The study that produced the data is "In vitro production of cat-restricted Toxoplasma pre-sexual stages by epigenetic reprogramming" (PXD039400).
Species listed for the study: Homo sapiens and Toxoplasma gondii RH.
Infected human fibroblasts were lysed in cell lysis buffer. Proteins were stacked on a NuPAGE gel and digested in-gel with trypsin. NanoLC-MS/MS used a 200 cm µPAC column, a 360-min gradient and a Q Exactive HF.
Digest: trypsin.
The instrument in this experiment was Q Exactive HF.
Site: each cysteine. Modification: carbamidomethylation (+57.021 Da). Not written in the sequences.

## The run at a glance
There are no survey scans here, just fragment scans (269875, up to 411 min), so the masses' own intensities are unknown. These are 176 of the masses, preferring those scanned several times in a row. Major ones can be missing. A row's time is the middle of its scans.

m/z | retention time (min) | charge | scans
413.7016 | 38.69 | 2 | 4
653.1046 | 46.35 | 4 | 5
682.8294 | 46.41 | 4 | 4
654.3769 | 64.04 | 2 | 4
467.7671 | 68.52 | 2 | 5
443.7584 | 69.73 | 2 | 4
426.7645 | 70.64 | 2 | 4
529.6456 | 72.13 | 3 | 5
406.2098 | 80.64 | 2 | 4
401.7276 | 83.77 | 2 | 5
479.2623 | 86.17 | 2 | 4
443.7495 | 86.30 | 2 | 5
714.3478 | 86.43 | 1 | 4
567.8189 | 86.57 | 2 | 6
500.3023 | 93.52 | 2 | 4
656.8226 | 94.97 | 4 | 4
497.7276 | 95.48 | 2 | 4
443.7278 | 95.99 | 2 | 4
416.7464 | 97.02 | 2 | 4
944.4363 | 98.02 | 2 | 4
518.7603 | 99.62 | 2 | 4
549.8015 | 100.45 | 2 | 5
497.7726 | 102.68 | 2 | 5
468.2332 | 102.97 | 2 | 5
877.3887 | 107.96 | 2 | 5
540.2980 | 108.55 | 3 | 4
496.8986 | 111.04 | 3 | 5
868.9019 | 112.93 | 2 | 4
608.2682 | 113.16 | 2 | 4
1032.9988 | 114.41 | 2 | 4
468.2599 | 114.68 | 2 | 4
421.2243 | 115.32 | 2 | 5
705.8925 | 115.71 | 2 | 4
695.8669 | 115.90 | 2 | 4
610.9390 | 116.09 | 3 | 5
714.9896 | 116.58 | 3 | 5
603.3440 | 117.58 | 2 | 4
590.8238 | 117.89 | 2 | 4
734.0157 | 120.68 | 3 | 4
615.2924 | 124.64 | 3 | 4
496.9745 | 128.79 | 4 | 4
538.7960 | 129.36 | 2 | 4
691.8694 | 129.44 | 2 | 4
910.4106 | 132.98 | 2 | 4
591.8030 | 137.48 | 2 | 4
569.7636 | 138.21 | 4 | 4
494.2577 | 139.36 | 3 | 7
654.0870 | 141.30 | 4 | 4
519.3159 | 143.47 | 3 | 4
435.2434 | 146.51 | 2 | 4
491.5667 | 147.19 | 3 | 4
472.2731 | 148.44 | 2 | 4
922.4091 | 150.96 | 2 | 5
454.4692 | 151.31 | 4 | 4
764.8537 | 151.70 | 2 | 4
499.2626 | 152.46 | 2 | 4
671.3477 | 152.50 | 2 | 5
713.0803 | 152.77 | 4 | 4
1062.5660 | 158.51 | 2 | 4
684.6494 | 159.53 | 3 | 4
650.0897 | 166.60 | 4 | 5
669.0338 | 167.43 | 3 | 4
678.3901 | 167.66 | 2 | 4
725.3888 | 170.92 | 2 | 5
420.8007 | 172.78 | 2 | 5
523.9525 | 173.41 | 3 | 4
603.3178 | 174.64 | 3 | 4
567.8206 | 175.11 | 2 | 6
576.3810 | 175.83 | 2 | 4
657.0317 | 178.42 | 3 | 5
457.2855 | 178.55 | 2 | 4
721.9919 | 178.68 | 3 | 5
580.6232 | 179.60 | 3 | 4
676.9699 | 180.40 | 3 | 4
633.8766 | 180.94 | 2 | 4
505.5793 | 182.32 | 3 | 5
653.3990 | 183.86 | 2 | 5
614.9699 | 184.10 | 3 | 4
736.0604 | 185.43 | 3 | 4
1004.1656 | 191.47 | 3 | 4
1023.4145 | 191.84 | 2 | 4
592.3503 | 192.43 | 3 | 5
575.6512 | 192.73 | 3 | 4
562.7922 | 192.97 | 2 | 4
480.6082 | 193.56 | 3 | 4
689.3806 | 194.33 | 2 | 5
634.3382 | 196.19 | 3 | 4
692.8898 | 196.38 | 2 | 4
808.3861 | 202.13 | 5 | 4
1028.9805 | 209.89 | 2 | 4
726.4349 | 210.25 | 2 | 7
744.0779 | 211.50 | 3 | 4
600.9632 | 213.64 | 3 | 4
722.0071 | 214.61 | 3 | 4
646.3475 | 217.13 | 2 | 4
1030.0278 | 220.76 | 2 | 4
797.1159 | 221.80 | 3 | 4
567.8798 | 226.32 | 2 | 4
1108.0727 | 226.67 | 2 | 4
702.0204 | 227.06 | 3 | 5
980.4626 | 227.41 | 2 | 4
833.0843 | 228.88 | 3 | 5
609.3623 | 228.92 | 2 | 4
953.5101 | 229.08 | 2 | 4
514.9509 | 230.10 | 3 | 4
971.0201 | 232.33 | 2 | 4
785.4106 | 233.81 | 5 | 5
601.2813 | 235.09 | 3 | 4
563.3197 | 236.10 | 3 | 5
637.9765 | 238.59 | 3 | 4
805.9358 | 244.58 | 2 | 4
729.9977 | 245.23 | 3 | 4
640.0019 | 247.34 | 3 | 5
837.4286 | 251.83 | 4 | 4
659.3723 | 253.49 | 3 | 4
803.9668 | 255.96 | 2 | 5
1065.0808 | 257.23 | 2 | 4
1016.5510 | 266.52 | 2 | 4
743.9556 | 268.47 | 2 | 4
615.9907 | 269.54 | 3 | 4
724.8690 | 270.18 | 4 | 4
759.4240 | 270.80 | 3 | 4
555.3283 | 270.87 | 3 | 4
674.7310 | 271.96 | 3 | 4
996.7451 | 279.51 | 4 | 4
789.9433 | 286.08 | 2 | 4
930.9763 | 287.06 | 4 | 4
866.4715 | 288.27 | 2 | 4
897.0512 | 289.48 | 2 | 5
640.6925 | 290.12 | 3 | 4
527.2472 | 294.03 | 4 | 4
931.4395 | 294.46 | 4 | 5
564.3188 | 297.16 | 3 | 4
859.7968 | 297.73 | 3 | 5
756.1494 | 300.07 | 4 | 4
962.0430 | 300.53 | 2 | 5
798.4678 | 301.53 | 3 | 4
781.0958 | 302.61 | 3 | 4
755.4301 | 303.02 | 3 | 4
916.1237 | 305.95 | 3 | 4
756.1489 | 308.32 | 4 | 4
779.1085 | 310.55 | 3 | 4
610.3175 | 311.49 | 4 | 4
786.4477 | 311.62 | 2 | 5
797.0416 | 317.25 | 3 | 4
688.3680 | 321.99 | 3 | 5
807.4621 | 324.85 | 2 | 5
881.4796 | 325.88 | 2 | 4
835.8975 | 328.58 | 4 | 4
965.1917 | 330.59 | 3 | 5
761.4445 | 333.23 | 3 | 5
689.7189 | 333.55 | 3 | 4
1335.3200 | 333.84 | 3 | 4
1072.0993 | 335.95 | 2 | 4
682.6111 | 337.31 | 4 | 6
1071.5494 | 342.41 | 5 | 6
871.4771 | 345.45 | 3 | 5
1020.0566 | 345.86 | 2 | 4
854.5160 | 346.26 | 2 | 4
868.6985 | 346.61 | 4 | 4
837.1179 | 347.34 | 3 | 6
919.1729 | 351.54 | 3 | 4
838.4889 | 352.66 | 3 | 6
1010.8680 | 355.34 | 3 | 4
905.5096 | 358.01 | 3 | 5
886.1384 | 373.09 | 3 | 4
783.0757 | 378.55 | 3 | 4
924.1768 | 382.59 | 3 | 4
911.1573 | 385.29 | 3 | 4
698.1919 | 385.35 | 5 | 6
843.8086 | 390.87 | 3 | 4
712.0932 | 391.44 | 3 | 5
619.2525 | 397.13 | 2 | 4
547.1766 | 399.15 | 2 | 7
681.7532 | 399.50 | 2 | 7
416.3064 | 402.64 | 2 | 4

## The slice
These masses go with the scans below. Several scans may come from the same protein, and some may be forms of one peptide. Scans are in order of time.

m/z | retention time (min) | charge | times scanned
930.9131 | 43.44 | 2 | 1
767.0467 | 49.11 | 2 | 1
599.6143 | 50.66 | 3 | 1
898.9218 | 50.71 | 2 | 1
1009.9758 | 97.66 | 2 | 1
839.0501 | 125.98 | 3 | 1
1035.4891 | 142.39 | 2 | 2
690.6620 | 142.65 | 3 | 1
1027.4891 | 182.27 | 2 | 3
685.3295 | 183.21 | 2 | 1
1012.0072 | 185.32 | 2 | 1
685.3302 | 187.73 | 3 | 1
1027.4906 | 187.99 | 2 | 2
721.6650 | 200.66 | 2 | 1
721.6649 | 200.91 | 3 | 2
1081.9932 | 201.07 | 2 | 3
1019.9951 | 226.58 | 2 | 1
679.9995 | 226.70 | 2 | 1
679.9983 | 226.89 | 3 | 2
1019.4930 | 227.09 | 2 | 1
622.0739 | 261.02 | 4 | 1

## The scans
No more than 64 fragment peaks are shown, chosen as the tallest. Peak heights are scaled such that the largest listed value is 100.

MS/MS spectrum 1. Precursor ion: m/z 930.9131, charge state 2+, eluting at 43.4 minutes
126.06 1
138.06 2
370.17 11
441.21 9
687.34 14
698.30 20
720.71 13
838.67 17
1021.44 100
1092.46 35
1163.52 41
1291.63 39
What each peak is: y11 = 1021.44 | y12 = 1092.46 | y13 = 1163.52 | b5 = 370.17 | b6 = 441.21 | b9 = 698.30
Sequence: (+26)-TGAGGAEGAAAGEGAETGDASK, 0.35; or other, 0.65
Protein: Nascent polypeptide-associated complex subunit beta (TGVEG_257090, A0A125YTJ2, Toxoplasma gondii), if the peptide is right

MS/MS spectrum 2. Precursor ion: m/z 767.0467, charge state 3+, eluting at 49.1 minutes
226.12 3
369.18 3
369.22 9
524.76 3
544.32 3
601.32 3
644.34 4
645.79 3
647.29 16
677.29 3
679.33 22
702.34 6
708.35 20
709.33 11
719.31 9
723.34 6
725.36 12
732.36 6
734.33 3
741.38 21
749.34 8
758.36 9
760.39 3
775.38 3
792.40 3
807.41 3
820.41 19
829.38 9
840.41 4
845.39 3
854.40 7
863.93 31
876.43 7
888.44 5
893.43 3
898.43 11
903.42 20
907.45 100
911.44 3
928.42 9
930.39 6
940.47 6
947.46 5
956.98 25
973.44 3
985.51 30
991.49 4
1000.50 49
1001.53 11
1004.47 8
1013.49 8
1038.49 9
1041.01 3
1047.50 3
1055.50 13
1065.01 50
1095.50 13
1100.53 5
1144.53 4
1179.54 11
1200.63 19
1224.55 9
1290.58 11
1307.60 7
What each peak is: y5 = 544.32 | y7 = 760.39 | y9 = 985.51 | y10 = 1100.53 | y13++ = 741.38 | y15++ = 820.41 | y16++ = 863.93 | y17++ = 907.45 | y18++ = 956.98 | y19++ = 1000.50 | y20++ = 1065.01 | y17-H2O++ = 898.43 | y19-H2O++ = 991.49 | b4-H2O = 369.18 | PQ internal = 226.12
Sequence: AVESVSSGTPQRDPQSEGLAQR, 0.99
Protein: Zinc finger (C2H2 type) domain-containing protein (BN1205_046975, V4ZL59, Toxoplasma gondii)

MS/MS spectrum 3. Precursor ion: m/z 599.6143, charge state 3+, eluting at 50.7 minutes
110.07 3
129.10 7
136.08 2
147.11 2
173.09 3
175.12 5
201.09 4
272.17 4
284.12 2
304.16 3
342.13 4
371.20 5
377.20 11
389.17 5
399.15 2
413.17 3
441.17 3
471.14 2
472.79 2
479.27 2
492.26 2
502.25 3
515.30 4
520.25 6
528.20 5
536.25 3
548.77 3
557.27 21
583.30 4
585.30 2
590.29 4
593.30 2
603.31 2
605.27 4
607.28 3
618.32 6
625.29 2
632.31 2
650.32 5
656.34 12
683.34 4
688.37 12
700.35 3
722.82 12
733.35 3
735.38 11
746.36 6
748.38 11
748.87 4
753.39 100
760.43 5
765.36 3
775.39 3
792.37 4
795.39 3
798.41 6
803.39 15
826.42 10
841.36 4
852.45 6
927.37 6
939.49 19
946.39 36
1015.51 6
What each peak is: y1 = 147.11 | y3 = 371.20 | y5 = 557.27 | y6 = 656.34 | y7 = 753.39 | y7++ = 377.20 | y9 = 939.49 | b2 = 201.09 | y1-H2O = 129.10 | y7-H2O = 735.38 | b9-H2O = 927.37 | a2 = 173.09 | PVGEH internal = 520.25 | PVGEHS internal = 607.28 | imm. H = 110.07
Sequence: AEAQEDDVSVPVGEHSK, 0.99
Protein: Putative transmembrane protein (BN1205_078950, B9Q2N4, Toxoplasma gondii)

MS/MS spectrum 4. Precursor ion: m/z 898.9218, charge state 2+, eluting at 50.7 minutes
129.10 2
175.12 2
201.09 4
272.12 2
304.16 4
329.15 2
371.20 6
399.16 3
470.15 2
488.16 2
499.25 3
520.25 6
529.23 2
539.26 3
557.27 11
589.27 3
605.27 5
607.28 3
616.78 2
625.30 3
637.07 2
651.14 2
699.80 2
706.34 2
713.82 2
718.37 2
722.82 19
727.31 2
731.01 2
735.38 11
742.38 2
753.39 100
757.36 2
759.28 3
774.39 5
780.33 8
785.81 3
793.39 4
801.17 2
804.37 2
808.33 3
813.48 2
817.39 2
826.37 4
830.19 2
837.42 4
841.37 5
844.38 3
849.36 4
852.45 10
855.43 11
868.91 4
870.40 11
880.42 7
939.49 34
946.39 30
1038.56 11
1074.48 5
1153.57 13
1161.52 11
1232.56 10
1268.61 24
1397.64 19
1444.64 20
Same neutral mass as scan 3, in a different charge state and at about the same time. The peaks in common include scan 3's b2, y3, y5, y7 and y9.
What each peak is: y3 = 371.20 | y5 = 557.27 | y7 = 753.39 | y8 = 852.45 | y9 = 939.49 | y10 = 1038.56 | y11 = 1153.57 | y12 = 1268.61 | y13 = 1397.64 | b2 = 201.09 | b3 = 272.12 | b5 = 529.23 | b7 = 759.28 | y1-H2O = 129.10 | y5-H2O = 539.26 | y7-H2O = 735.38 | EAQ internal = 329.15 | QEDD internal = 488.16 | PVGEH internal = 520.25 | PVGEHS internal = 607.28
Sequence: AEAQEDDVSVPVGEHSK, 0.99
Protein: Putative transmembrane protein (BN1205_078950, B9Q2N4, Toxoplasma gondii)

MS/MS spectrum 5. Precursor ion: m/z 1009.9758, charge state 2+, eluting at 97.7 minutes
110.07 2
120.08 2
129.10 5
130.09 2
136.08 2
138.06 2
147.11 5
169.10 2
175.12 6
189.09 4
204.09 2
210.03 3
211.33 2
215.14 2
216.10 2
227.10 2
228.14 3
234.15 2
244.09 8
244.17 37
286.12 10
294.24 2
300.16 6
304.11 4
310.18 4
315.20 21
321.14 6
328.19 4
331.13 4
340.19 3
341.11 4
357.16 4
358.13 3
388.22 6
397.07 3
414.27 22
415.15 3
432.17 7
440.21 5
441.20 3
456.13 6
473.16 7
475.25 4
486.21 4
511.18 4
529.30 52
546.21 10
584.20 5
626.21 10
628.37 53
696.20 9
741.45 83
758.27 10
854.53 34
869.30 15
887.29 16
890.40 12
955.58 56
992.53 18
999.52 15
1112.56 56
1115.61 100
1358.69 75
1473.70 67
What each peak is: y1 = 147.11 | y2 = 244.17 | y3 = 315.20 | y4 = 414.27 | y5 = 529.30 | y6 = 628.37 | y7 = 741.45 | y8 = 854.53 | y9 = 955.58 | y10 = 1115.61 | y12 = 1358.69 | y13 = 1473.70 | b2 = 189.09 | b3 = 304.11 | b4 = 432.17 | b5 = 546.21 | y1-H2O = 129.10 | y1-NH3 = 130.09 | b4-NH3 = 415.15 | b7-NH3 = 758.27 | b8-NH3 = 887.29 | AP internal = 169.10 | TI internal = 215.14 | DQ-CO internal = 216.10 | DQ internal = 244.09 | IVD internal = 328.19 | SDQ internal = 331.13 | DQN internal = 358.13 | DQND internal = 473.16
Sequence: TSDQNDNECTIIVDVAPK, 0.99
Protein: SAG-related sequence SRS47C (TGRH88_038780, A0A7J6JXN1, Toxoplasma gondii)

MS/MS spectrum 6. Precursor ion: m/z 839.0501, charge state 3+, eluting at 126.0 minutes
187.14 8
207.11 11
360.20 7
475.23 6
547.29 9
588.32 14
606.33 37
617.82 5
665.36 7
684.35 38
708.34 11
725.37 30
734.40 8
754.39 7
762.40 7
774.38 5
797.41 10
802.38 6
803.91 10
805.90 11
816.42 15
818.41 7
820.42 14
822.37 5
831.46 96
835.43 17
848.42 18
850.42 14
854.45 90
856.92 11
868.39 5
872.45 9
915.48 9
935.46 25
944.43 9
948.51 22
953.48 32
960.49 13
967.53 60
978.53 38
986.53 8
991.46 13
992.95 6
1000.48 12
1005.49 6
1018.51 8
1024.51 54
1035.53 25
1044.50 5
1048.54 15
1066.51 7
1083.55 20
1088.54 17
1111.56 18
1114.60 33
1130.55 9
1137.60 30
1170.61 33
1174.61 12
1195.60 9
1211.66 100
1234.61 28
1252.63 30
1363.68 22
What each peak is: y3 = 360.20 | y4 = 475.23 | y5 = 588.32 | y6 = 725.37 | y8 = 953.48 | y9 = 1024.51 | y10 = 1137.60 | y11 = 1252.63 | y14++ = 805.90 | y17++ = 1000.48 | y6-NH3 = 708.34 | y8-H2O = 935.46 | y11-H2O = 1234.61 | y11-H2O++ = 617.82 | y12-NH3 = 1363.68 | y17-H2O++ = 991.46 | a2 = 187.14
Sequence: TLDGEQCTTEQDLADLHLDANR, 0.90
Protein: SAG-related sequence SRS47C (TGRH88_038780, A0A7J6JXN1, Toxoplasma gondii)
Probable co-eluting peptide: SFDDPFLGLHQNSAK (2+), giving y5 = 547.29 | y6 = 684.35 | b7 = 822.37 | y8 = 854.45 | y9 = 967.53 | y11 = 1211.66

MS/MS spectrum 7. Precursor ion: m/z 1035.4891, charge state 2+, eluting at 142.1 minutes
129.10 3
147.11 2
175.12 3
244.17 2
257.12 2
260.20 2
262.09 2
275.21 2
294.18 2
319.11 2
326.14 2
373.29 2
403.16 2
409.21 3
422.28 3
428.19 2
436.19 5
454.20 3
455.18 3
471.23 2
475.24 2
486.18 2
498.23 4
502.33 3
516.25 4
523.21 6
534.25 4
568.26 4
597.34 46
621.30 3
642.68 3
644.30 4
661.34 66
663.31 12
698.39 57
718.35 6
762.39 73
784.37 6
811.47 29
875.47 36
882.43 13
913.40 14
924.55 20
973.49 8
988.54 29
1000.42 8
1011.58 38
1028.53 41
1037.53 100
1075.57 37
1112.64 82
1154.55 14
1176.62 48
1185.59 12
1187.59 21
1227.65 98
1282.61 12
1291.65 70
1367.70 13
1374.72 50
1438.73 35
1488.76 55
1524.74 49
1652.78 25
What each peak is: y1 = 175.12 | y5 = 661.34 | y6 = 762.39 | y7 = 875.47 | y8 = 988.54 | y9 = 1075.57 | y10 = 1176.62 | y11 = 1291.65 | y12 = 1438.73 | b4 = 257.12 | y5-CH4SO = 597.34 | y5-NH3 = 644.30 | y6-CH4SO = 698.39 | y7-CH4SO = 811.47 | y8-CH4SO = 924.55 | y9-CH4SO = 1011.58 | y10-CH4SO = 1112.64 | y11-CH4SO = 1227.65 | y12-CH4SO = 1374.72 | b7-CH4SO = 454.20 | GGM(ox) internal = 262.09 | GM(ox)N internal = 319.11
Sequence: GAGAGGM(ox)NFDTSLITPEM(ox)LR, 0.99
Protein: Nascent polypeptide-associated complex subunit beta (TGVEG_257090, A0A125YTJ2, Toxoplasma gondii)

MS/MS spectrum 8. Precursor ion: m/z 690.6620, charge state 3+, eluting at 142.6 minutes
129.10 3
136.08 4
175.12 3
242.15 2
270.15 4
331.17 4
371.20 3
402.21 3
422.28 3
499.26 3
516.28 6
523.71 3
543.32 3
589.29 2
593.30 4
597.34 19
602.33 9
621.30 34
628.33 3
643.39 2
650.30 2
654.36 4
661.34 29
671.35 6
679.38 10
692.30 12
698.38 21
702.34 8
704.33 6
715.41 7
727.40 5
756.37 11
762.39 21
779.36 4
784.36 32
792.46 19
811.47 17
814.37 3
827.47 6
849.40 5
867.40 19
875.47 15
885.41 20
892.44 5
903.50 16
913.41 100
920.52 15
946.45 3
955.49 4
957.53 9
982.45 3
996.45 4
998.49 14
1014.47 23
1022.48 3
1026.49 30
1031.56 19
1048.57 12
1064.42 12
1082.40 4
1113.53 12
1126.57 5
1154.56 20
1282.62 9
The same neutral mass as scan 7, in a different charge state. Shared peaks include that scan's y1, y5, y6 and y7.
What each peak is: y1 = 175.12 | y5 = 661.34 | y5++ = 331.17 | y6 = 762.39 | y7 = 875.47 | y5-CH4SO = 597.34 | y6-CH4SO = 698.38 | y7-CH4SO = 811.47 | b12-H2O = 1064.42
Sequence: GAGAGGM(ox)NFDTSLITPEM(ox)LR, 0.90
Protein: Nascent polypeptide-associated complex subunit beta (TGVEG_257090, A0A125YTJ2, Toxoplasma gondii)

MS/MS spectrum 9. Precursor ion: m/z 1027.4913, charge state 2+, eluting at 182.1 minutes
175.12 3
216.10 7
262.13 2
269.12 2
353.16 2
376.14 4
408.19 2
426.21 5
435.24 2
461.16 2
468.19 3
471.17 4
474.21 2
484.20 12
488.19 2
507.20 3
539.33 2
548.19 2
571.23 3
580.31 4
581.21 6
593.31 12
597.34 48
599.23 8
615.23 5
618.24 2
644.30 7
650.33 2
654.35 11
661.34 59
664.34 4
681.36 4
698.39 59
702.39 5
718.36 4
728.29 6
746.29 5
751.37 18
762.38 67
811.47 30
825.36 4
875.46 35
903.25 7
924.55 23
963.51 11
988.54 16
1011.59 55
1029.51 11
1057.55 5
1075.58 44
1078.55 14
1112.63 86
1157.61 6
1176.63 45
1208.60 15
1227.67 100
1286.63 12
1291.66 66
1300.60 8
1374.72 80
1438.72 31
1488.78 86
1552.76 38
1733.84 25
Relative to scan 7, this peptide measures about 16.00 Da lighter. The peaks in common include that scan's y5, y6, y7, y8, y9, y10, y11 and y12.
What each peak is: y1 = 175.12 | y3 = 435.24 | y5 = 661.34 | y6 = 762.38 | y7 = 875.46 | y8 = 988.54 | y9 = 1075.58 | y10 = 1176.63 | y11 = 1291.66 | y12 = 1438.72 | y13 = 1552.76 | y5-CH4SO = 597.34 | y6-CH4SO = 698.39 | y7-CH4SO = 811.47 | y8-CH4SO = 924.55 | y9-CH4SO = 1011.59 | y10-CH4SO = 1112.63 | y10-NH3++ = 580.31 | y11-CH4SO = 1227.67 | y12-CH4SO = 1374.72 | b6-H2O = 353.16 | b7-H2O = 484.20 | b8-NH3 = 599.23 | b9-NH3 = 746.29
Sequence: GAGAGGMNFDTSLITPEM(ox)LR, 0.99
Protein: Nascent polypeptide-associated complex subunit beta (TGVEG_257090, A0A125YTJ2, Toxoplasma gondii)

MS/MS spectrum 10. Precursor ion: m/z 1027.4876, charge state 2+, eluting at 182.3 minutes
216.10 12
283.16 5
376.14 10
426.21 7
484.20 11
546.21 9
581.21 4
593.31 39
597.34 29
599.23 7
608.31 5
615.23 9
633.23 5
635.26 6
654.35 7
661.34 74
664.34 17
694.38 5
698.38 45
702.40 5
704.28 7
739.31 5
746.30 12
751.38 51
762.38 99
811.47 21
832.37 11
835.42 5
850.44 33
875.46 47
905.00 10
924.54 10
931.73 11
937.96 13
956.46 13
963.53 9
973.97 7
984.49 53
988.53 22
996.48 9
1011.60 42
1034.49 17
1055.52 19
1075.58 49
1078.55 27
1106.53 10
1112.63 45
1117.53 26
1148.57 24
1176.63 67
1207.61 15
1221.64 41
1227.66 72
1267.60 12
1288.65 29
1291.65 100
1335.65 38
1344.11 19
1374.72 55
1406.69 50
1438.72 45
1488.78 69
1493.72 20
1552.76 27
The same precursor as scan 9 and at about the same time. Shared peaks include that scan's y6, y7, y8, y9, y10, y11, y12 and y13.
What each peak is: y5 = 661.34 | y6 = 762.38 | y7 = 875.46 | y8 = 988.53 | y9 = 1075.58 | y10 = 1176.63 | y11 = 1291.65 | y12 = 1438.72 | y13 = 1552.76 | y5-CH4SO = 597.34 | y6-CH4SO = 698.38 | y7-CH4SO = 811.47 | y10-CH4SO = 1112.63 | y11-CH4SO = 1227.66 | y12-CH4SO = 1374.72 | b7-H2O = 484.20 | b8-NH3 = 599.23 | b9-NH3 = 746.30
Sequence: GAGAGGMNFDTSLITPEM(ox)LR, 0.90
Protein: Nascent polypeptide-associated complex subunit beta (TGVEG_257090, A0A125YTJ2, Toxoplasma gondii)

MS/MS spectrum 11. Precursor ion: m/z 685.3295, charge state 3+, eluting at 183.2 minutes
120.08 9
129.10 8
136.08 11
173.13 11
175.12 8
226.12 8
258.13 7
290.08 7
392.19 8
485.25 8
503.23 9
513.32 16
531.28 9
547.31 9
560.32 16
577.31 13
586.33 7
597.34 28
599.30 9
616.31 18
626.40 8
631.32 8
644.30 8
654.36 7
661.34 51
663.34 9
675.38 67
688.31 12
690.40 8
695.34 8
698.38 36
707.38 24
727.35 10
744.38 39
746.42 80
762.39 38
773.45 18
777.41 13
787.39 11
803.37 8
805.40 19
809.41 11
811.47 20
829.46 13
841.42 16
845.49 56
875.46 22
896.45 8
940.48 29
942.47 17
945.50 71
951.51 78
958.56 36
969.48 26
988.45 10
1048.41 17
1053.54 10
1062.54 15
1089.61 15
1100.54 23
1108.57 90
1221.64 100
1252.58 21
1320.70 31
Same neutral mass as scan 9, in a different charge state. Shared peaks include scan 9's y1, y5, y6 and y7.
What each peak is: y1 = 175.12 | y5 = 661.34 | y6 = 762.39 | y7 = 875.46 | y5-NH3 = 644.30 | y6-CH4SO = 698.38 | y6-H2O = 744.38 | y7-CH4SO = 811.47 | b12-H2O = 1048.41 | imm. F = 120.08
Sequence: GAGAGGMNFDTSLITPEM(ox)LR, 0.60; or other, 0.40
Protein: Nascent polypeptide-associated complex subunit beta (TGVEG_257090, A0A125YTJ2, Toxoplasma gondii), if the peptide is right

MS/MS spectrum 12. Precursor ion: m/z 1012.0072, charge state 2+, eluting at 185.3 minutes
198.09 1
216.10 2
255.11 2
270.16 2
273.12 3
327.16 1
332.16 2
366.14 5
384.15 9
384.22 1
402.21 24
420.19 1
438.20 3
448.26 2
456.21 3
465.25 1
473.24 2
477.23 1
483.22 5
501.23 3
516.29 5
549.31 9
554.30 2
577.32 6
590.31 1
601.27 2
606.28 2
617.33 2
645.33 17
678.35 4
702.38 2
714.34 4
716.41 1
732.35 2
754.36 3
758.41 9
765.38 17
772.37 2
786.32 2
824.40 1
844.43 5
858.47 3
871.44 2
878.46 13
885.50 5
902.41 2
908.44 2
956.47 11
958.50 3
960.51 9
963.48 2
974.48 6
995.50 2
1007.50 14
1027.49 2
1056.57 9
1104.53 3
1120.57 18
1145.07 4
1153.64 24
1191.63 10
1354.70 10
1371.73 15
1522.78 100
What each peak is: y5 = 549.31 | y6 = 678.35 | y7 = 765.38 | y8 = 878.46 | y9 = 1007.50 | y10 = 1120.57 | y11 = 1191.63 | y12 = 1354.70 | y14 = 1522.78 | b5 = 501.23 | y4-H2O = 384.22 | b4-H2O = 384.15 | b5-H2O = 483.22 | a5 = 473.24 | SQ-H2O internal = 198.09 | SQ internal = 216.10 | GSQ-H2O internal = 255.11 | GSQ internal = 273.12 | PAY internal = 332.16 | YALE internal = 477.23 | PAYAL internal = 516.29 | PAYALE internal = 645.33
Sequence: EGSQVPAYALEISEFPTGK, 0.99
Protein: SAG-related sequence SRS47C (TGRH88_038780, A0A7J6JXN1, Toxoplasma gondii)

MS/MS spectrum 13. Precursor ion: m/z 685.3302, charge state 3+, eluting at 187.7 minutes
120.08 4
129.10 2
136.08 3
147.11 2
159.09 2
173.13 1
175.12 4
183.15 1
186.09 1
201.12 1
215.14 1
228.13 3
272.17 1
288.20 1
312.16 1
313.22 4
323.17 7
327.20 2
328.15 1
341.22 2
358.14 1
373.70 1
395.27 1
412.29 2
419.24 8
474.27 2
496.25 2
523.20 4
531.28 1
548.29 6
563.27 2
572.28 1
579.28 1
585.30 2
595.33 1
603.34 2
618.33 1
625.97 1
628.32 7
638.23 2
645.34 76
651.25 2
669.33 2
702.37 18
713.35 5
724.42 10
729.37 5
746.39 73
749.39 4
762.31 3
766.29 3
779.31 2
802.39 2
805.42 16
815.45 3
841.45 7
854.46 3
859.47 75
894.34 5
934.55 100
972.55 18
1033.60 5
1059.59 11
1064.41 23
Relative to scan 7, this peptide measures about 15.99 Da lighter. Shared peaks include that scan's y1. Moved by the same mass: scan 7's y5 to 645.34, y6 to 746.39, y7 to 859.47, y8 to 972.55, y9 to 1059.59.
What each peak is: y1 = 175.12 | y2 = 288.20 | y3 = 419.24 | y4 = 548.29 | y5 = 645.34 | y5++ = 323.17 | y6 = 746.39 | y6++ = 373.70 | y7 = 859.47 | y8 = 972.55 | y9 = 1059.59 | b3 = 186.09 | b9 = 779.31 | b10 = 894.34 | y5-NH3 = 628.32 | y6-NH3 = 729.37 | b12-H2O = 1064.41 | SL-CO internal = 173.13 | SL internal = 201.12 | IT internal = 215.14 | TPE internal = 328.15 | PEM internal = 358.14 | imm. F = 120.08
Sequence: GAGAGGM(ox)NFDTSLITPEMLR, 0.99
Protein: Nascent polypeptide-associated complex subunit beta (TGVEG_257090, A0A125YTJ2, Toxoplasma gondii)

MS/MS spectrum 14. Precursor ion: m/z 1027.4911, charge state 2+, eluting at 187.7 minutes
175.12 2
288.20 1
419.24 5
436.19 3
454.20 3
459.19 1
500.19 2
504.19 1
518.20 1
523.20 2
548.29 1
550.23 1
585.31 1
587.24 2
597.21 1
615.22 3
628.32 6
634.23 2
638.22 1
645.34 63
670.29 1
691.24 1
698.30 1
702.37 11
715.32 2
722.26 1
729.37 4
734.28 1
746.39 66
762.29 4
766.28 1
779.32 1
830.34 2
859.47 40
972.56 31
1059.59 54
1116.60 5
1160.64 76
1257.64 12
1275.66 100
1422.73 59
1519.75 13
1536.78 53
The same neutral mass as scan 13, at another charge and at about the same time. The peaks in common include scan 13's y2, y3, y4, y5, y6, y7, y8 and y9.
What each peak is: y1 = 175.12 | y2 = 288.20 | y3 = 419.24 | y4 = 548.29 | y5 = 645.34 | y6 = 746.39 | y7 = 859.47 | y8 = 972.56 | y9 = 1059.59 | y10 = 1160.64 | y11 = 1275.66 | y12 = 1422.73 | y13 = 1536.78 | b7 = 518.20 | b9 = 779.32 | y5-NH3 = 628.32 | y6-NH3 = 729.37 | y11-H2O = 1257.64 | y13-NH3 = 1519.75 | b7-CH4SO = 454.20 | b7-H2O = 500.19 | b8-NH3 = 615.22 | b9-CH4SO = 715.32 | b9-NH3 = 762.29 | b10-CH4SO = 830.34 | TPEM internal = 459.19
Sequence: GAGAGGM(ox)NFDTSLITPEMLR, 0.99
Protein: Nascent polypeptide-associated complex subunit beta (TGVEG_257090, A0A125YTJ2, Toxoplasma gondii)

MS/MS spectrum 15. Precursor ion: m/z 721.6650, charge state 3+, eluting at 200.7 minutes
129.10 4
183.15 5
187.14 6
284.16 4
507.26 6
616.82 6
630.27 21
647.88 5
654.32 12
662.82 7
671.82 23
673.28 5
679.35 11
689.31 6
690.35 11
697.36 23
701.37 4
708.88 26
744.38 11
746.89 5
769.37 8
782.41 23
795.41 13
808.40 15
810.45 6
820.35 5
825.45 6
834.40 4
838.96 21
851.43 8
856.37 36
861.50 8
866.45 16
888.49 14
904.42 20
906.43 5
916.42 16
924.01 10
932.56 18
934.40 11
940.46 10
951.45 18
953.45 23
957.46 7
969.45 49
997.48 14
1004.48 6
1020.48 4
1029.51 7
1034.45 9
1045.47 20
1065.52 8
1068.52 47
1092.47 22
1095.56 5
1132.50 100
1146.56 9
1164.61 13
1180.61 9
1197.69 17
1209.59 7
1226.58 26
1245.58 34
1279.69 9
What each peak is: b6 = 630.27 | b8 = 856.37 | b9 = 969.45 | b10 = 1068.52 | b9-H2O = 951.45
Sequence: KGDDDVPELVQNFEDVSEQ, 0.60; or other, 0.40
Protein: Nascent polypeptide-associated complex subunit beta (TGVEG_257090, A0A125YTJ2, Toxoplasma gondii), if the peptide is right

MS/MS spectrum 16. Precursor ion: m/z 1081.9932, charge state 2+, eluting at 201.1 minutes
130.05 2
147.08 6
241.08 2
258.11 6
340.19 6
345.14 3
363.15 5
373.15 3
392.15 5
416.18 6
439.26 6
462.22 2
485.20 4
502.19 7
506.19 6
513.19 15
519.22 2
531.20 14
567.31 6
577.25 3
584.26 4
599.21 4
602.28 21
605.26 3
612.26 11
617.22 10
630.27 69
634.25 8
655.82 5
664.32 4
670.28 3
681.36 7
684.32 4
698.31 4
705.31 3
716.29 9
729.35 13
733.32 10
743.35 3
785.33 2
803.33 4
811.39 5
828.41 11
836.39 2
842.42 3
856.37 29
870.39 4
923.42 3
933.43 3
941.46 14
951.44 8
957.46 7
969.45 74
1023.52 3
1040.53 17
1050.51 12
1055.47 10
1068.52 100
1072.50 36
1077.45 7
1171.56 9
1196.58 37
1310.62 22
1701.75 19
What each peak is: y1 = 147.08 | y3 = 363.15 | y4 = 462.22 | b4 = 416.18 | b5 = 531.20 | b6 = 630.27 | b8 = 856.37 | b9 = 969.45 | b10 = 1068.52 | b11 = 1196.58 | b12 = 1310.62 | b12++ = 655.82 | b13++ = 729.35 | b15 = 1701.75 | y1-NH3 = 130.05 | y2-H2O = 258.11 | y3-H2O = 345.14 | y9-H2O = 1077.45 | b5-H2O = 513.19 | b6-H2O = 612.26 | b9-H2O = 951.44 | b10-H2O = 1050.51 | a6 = 602.28 | a9 = 941.46 | a10 = 1040.53 | PEL internal = 340.19 | FED internal = 392.15 | VPEL internal = 439.26 | NFED internal = 506.19 | QNFE internal = 519.22 | PELVQ internal = 567.31 | PELVQN internal = 681.36
Sequence: KGDDDVPELVQNFEDVSEQ, 0.99
Protein: Nascent polypeptide-associated complex subunit beta (TGVEG_257090, A0A125YTJ2, Toxoplasma gondii)

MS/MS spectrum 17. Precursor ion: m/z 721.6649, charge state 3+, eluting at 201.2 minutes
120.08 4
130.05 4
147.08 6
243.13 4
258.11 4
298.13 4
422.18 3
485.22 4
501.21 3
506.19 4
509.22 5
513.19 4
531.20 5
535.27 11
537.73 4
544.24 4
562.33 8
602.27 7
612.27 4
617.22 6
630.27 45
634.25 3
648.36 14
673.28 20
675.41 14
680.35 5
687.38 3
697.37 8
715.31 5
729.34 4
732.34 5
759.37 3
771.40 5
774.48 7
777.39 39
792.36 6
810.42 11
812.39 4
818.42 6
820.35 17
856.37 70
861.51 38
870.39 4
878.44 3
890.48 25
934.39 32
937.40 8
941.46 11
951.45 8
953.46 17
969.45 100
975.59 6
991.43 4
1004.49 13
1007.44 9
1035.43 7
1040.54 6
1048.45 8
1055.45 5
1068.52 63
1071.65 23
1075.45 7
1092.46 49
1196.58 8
The same neutral mass as scan 16, in a different charge state and at about the same time. The peaks in common include that scan's b5, b6, b8, b9, b10, b11, b13++ and y1.
What each peak is: y1 = 147.08 | b5 = 531.20 | b6 = 630.27 | b8 = 856.37 | b9 = 969.45 | b10 = 1068.52 | b11 = 1196.58 | b13++ = 729.34 | y1-NH3 = 130.05 | y2-H2O = 258.11 | b5-H2O = 513.19 | b6-H2O = 612.27 | b9-H2O = 951.45 | a9 = 941.46 | NFED internal = 506.19 | imm. F = 120.08
Sequence: KGDDDVPELVQNFEDVSEQ, 0.90
Protein: Nascent polypeptide-associated complex subunit beta (TGVEG_257090, A0A125YTJ2, Toxoplasma gondii)
Probable co-eluting peptide: REEEEFNTGPLSVLTQSVK (3+), giving b4 = 544.24 | b5 = 673.28 | y6 = 675.41 | y7 = 774.48 | y8 = 861.51 | b7 = 934.39 | b9 = 1092.46

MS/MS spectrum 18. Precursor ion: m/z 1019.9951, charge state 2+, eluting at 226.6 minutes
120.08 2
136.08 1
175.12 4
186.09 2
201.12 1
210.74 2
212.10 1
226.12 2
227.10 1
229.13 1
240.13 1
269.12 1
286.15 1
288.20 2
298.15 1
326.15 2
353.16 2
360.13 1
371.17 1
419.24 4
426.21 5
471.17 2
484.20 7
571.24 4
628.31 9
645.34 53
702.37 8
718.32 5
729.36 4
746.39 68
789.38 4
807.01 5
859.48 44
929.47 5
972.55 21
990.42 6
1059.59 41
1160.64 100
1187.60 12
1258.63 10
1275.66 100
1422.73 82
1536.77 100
What each peak is: y1 = 175.12 | y2 = 288.20 | y3 = 419.24 | y5 = 645.34 | y6 = 746.39 | y7 = 859.48 | y8 = 972.55 | y9 = 1059.59 | y10 = 1160.64 | y11 = 1275.66 | y12 = 1422.73 | y13 = 1536.77 | b3 = 186.09 | b6 = 371.17 | y5-NH3 = 628.31 | y6-NH3 = 729.36 | y11-NH3 = 1258.63 | b6-H2O = 353.16 | b7-H2O = 484.20 | SL internal = 201.12 | PE internal = 227.10 | GGMN internal = 360.13 | imm. F = 120.08
Sequence: GAGAGGMNFDTSLITPEMLR with an M+1 precursor, 0.99
Protein: Nascent polypeptide-associated complex subunit beta (TGVEG_257090, A0A125YTJ2, Toxoplasma gondii)

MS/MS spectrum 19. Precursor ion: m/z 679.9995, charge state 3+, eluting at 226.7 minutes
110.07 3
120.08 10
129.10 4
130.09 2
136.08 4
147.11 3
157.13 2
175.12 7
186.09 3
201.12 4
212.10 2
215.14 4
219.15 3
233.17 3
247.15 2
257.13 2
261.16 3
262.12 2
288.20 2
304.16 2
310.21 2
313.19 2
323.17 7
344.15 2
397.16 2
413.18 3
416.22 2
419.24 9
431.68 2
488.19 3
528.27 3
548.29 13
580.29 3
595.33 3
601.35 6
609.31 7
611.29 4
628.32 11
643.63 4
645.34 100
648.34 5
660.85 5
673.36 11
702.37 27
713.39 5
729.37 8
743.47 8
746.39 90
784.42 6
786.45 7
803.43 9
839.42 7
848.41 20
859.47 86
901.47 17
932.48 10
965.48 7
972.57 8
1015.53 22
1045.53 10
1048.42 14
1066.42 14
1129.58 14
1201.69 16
Against scan 10, this peptide measures about 15.98 Da lighter. Shifted by that mass: scan 10's y5 to 645.34, y6 to 746.39, y7 to 859.47, y8 to 972.57.
What each peak is: y1 = 175.12 | y2 = 288.20 | y3 = 419.24 | y4 = 548.29 | y5 = 645.34 | y5++ = 323.17 | y6 = 746.39 | y7 = 859.47 | y8 = 972.57 | b3 = 186.09 | b4 = 257.13 | b12 = 1066.42 | y5-NH3 = 628.32 | b12-H2O = 1048.42 | SL internal = 201.12 | IT internal = 215.14 | NF internal = 262.12 | imm. F = 120.08
Sequence: GAGAGGMNFDTSLITPEMLR, 0.99
Protein: Nascent polypeptide-associated complex subunit beta (TGVEG_257090, A0A125YTJ2, Toxoplasma gondii)

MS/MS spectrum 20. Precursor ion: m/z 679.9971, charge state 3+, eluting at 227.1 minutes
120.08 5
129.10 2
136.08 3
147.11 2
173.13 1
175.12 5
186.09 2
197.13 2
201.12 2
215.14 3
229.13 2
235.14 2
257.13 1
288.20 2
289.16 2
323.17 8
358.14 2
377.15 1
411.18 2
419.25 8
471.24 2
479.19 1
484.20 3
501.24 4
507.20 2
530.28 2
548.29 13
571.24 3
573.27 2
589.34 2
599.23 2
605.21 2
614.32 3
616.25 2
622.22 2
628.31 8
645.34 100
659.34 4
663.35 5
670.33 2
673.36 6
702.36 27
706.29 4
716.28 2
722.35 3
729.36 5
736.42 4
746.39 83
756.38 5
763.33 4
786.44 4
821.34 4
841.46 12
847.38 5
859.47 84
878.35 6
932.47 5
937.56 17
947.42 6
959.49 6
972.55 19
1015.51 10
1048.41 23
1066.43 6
Same precursor as scan 19 and at about the same time. The peaks in common include that scan's y2, y3, y4, y5, y5++, y6, y7 and y8.
What each peak is: y1 = 175.12 | y2 = 288.20 | y3 = 419.25 | y4 = 548.29 | y5 = 645.34 | y5++ = 323.17 | y6 = 746.39 | y7 = 859.47 | y8 = 972.55 | b3 = 186.09 | b4 = 257.13 | b8 = 616.25 | b9 = 763.33 | b10 = 878.35 | b12 = 1066.43 | y4-H2O = 530.28 | y5-NH3 = 628.31 | y6-NH3 = 729.36 | y7-H2O = 841.46 | b7-H2O = 484.20 | b8-NH3 = 599.23 | b12-H2O = 1048.41 | a4 = 229.13 | SL-CO internal = 173.13 | IT-H2O internal = 197.13 | SL internal = 201.12 | IT internal = 215.14 | PEM internal = 358.14 | NFD internal = 377.15 | imm. F = 120.08
Sequence: GAGAGGMNFDTSLITPEMLR, 0.99
Protein: Nascent polypeptide-associated complex subunit beta (TGVEG_257090, A0A125YTJ2, Toxoplasma gondii)

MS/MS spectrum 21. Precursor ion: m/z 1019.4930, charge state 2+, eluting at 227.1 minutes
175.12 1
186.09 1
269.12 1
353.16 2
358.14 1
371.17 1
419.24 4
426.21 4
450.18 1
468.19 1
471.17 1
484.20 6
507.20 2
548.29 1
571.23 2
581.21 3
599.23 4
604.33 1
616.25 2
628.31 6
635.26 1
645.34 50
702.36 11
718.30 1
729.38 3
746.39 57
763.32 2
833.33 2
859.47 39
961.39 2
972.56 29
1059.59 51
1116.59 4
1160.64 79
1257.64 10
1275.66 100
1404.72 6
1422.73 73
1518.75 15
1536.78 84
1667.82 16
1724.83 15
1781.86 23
Same neutral mass as scan 20, at another charge and at about the same time. Recurring here: scan 20's b9, y1, y3, y4, y5, y6, y7 and y8.
What each peak is: y1 = 175.12 | y3 = 419.24 | y4 = 548.29 | y5 = 645.34 | y6 = 746.39 | y7 = 859.47 | y8 = 972.56 | y9 = 1059.59 | y10 = 1160.64 | y11 = 1275.66 | y12 = 1422.73 | y13 = 1536.78 | y14 = 1667.82 | y15 = 1724.83 | y16 = 1781.86 | b3 = 186.09 | b6 = 371.17 | b8 = 616.25 | b9 = 763.32 | y5-NH3 = 628.31 | y11-H2O = 1257.64 | y12-H2O = 1404.72 | b6-H2O = 353.16 | b7-H2O = 484.20 | b8-NH3 = 599.23 | b11-H2O = 961.39 | PEM internal = 358.14
Sequence: GAGAGGMNFDTSLITPEMLR, 0.99
Protein: Nascent polypeptide-associated complex subunit beta (TGVEG_257090, A0A125YTJ2, Toxoplasma gondii)

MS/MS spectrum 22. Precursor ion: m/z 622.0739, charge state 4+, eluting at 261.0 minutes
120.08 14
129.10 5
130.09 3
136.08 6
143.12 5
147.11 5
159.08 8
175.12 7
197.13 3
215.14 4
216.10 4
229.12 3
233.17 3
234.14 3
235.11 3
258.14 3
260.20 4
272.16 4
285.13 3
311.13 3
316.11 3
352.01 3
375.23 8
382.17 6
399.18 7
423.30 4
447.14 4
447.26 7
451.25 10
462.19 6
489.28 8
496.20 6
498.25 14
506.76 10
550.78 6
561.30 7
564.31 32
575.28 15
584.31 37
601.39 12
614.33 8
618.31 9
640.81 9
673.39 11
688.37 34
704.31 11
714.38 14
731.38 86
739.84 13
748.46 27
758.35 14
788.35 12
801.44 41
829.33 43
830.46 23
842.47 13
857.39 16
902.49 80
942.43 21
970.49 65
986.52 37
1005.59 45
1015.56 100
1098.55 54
What each peak is: y1 = 147.11 | y2 = 234.14 | y4 = 447.26 | y5 = 584.31 | y6 = 731.38 | y7 = 830.46 | y8++ = 451.25 | b3 = 272.16 | y1-H2O = 129.10 | y1-NH3 = 130.09 | y19-H2O++ = 1098.55 | FHN internal = 399.18 | VFHN internal = 498.25 | imm. F = 120.08
Sequence: TGIEDDLREVLQTNAVFHNVSK, 0.90
Protein: Zinc finger (C2H2 type) domain-containing protein (BN1205_046975, V4ZL59, Toxoplasma gondii)

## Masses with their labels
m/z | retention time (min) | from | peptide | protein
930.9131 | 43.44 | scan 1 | (+26)-TGAGGAEGAAAGEGAETGDASK (only a guess) | Nascent polypeptide-associated complex subunit beta (A0A125YTJ2), if the peptide is right
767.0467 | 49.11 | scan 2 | AVESVSSGTPQRDPQSEGLAQR | Zinc finger (C2H2 type) domain-containing protein (V4ZL59)
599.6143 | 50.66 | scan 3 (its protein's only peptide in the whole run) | AEAQEDDVSVPVGEHSK | Putative transmembrane protein (B9Q2N4) (rests on one peptide)
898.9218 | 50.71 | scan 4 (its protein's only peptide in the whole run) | AEAQEDDVSVPVGEHSK | Putative transmembrane protein (B9Q2N4) (rests on one peptide)
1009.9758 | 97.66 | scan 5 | TSDQNDNECTIIVDVAPK | SAG-related sequence SRS47C (A0A7J6JXN1)
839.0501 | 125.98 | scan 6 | TLDGEQCTTEQDLADLHLDANR | SAG-related sequence SRS47C (A0A7J6JXN1)
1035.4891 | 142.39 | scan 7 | GAGAGGM(ox)NFDTSLITPEM(ox)LR | Nascent polypeptide-associated complex subunit beta (A0A125YTJ2)
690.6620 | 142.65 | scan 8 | GAGAGGM(ox)NFDTSLITPEM(ox)LR | Nascent polypeptide-associated complex subunit beta (A0A125YTJ2)
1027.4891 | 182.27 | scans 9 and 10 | GAGAGGMNFDTSLITPEM(ox)LR | Nascent polypeptide-associated complex subunit beta (A0A125YTJ2)
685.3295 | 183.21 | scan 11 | GAGAGGMNFDTSLITPEM(ox)LR (uncertain) | Nascent polypeptide-associated complex subunit beta (A0A125YTJ2), if the peptide is right
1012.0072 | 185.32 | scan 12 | EGSQVPAYALEISEFPTGK | SAG-related sequence SRS47C (A0A7J6JXN1)
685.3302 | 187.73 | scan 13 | GAGAGGM(ox)NFDTSLITPEMLR | Nascent polypeptide-associated complex subunit beta (A0A125YTJ2)
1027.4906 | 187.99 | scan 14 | GAGAGGM(ox)NFDTSLITPEMLR | Nascent polypeptide-associated complex subunit beta (A0A125YTJ2)
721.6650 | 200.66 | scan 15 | KGDDDVPELVQNFEDVSEQ (uncertain) | Nascent polypeptide-associated complex subunit beta (A0A125YTJ2), if the peptide is right
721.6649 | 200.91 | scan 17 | KGDDDVPELVQNFEDVSEQ | Nascent polypeptide-associated complex subunit beta (A0A125YTJ2)
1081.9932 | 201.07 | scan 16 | KGDDDVPELVQNFEDVSEQ | Nascent polypeptide-associated complex subunit beta (A0A125YTJ2)
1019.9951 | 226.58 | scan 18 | GAGAGGMNFDTSLITPEMLR with an M+1 precursor | Nascent polypeptide-associated complex subunit beta (A0A125YTJ2)
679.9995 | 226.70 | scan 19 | GAGAGGMNFDTSLITPEMLR | Nascent polypeptide-associated complex subunit beta (A0A125YTJ2)
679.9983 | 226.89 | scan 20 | GAGAGGMNFDTSLITPEMLR | Nascent polypeptide-associated complex subunit beta (A0A125YTJ2)
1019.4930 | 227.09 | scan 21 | GAGAGGMNFDTSLITPEMLR | Nascent polypeptide-associated complex subunit beta (A0A125YTJ2)
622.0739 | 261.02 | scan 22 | TGIEDDLREVLQTNAVFHNVSK | Zinc finger (C2H2 type) domain-containing protein (V4ZL59)

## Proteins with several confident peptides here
- Scans 2 and 22: 2 peptides of Zinc finger (C2H2 type) domain-containing protein (BN1205_046975, V4ZL59, Toxoplasma gondii). These scans cover residues 41-62 and 247-268 of its 735 residues.
- Scans 5, 6 and 12: 3 peptides of SAG-related sequence SRS47C (TGRH88_038780, A0A7J6JXN1, Toxoplasma gondii). These scans cover residues 100-121, 129-147 and 166-183 of its 231 residues.
- Scans 7, 8, 9, 10, 13, 14, 16, 17, 18, 19, 20 and 21: 2 peptides of Nascent polypeptide-associated complex subunit beta (TGVEG_257090, A0A125YTJ2, Toxoplasma gondii). These scans cover residues 289-308 and 341-359 of its 359 residues. Scans 1, 11 and 15 may belong here too.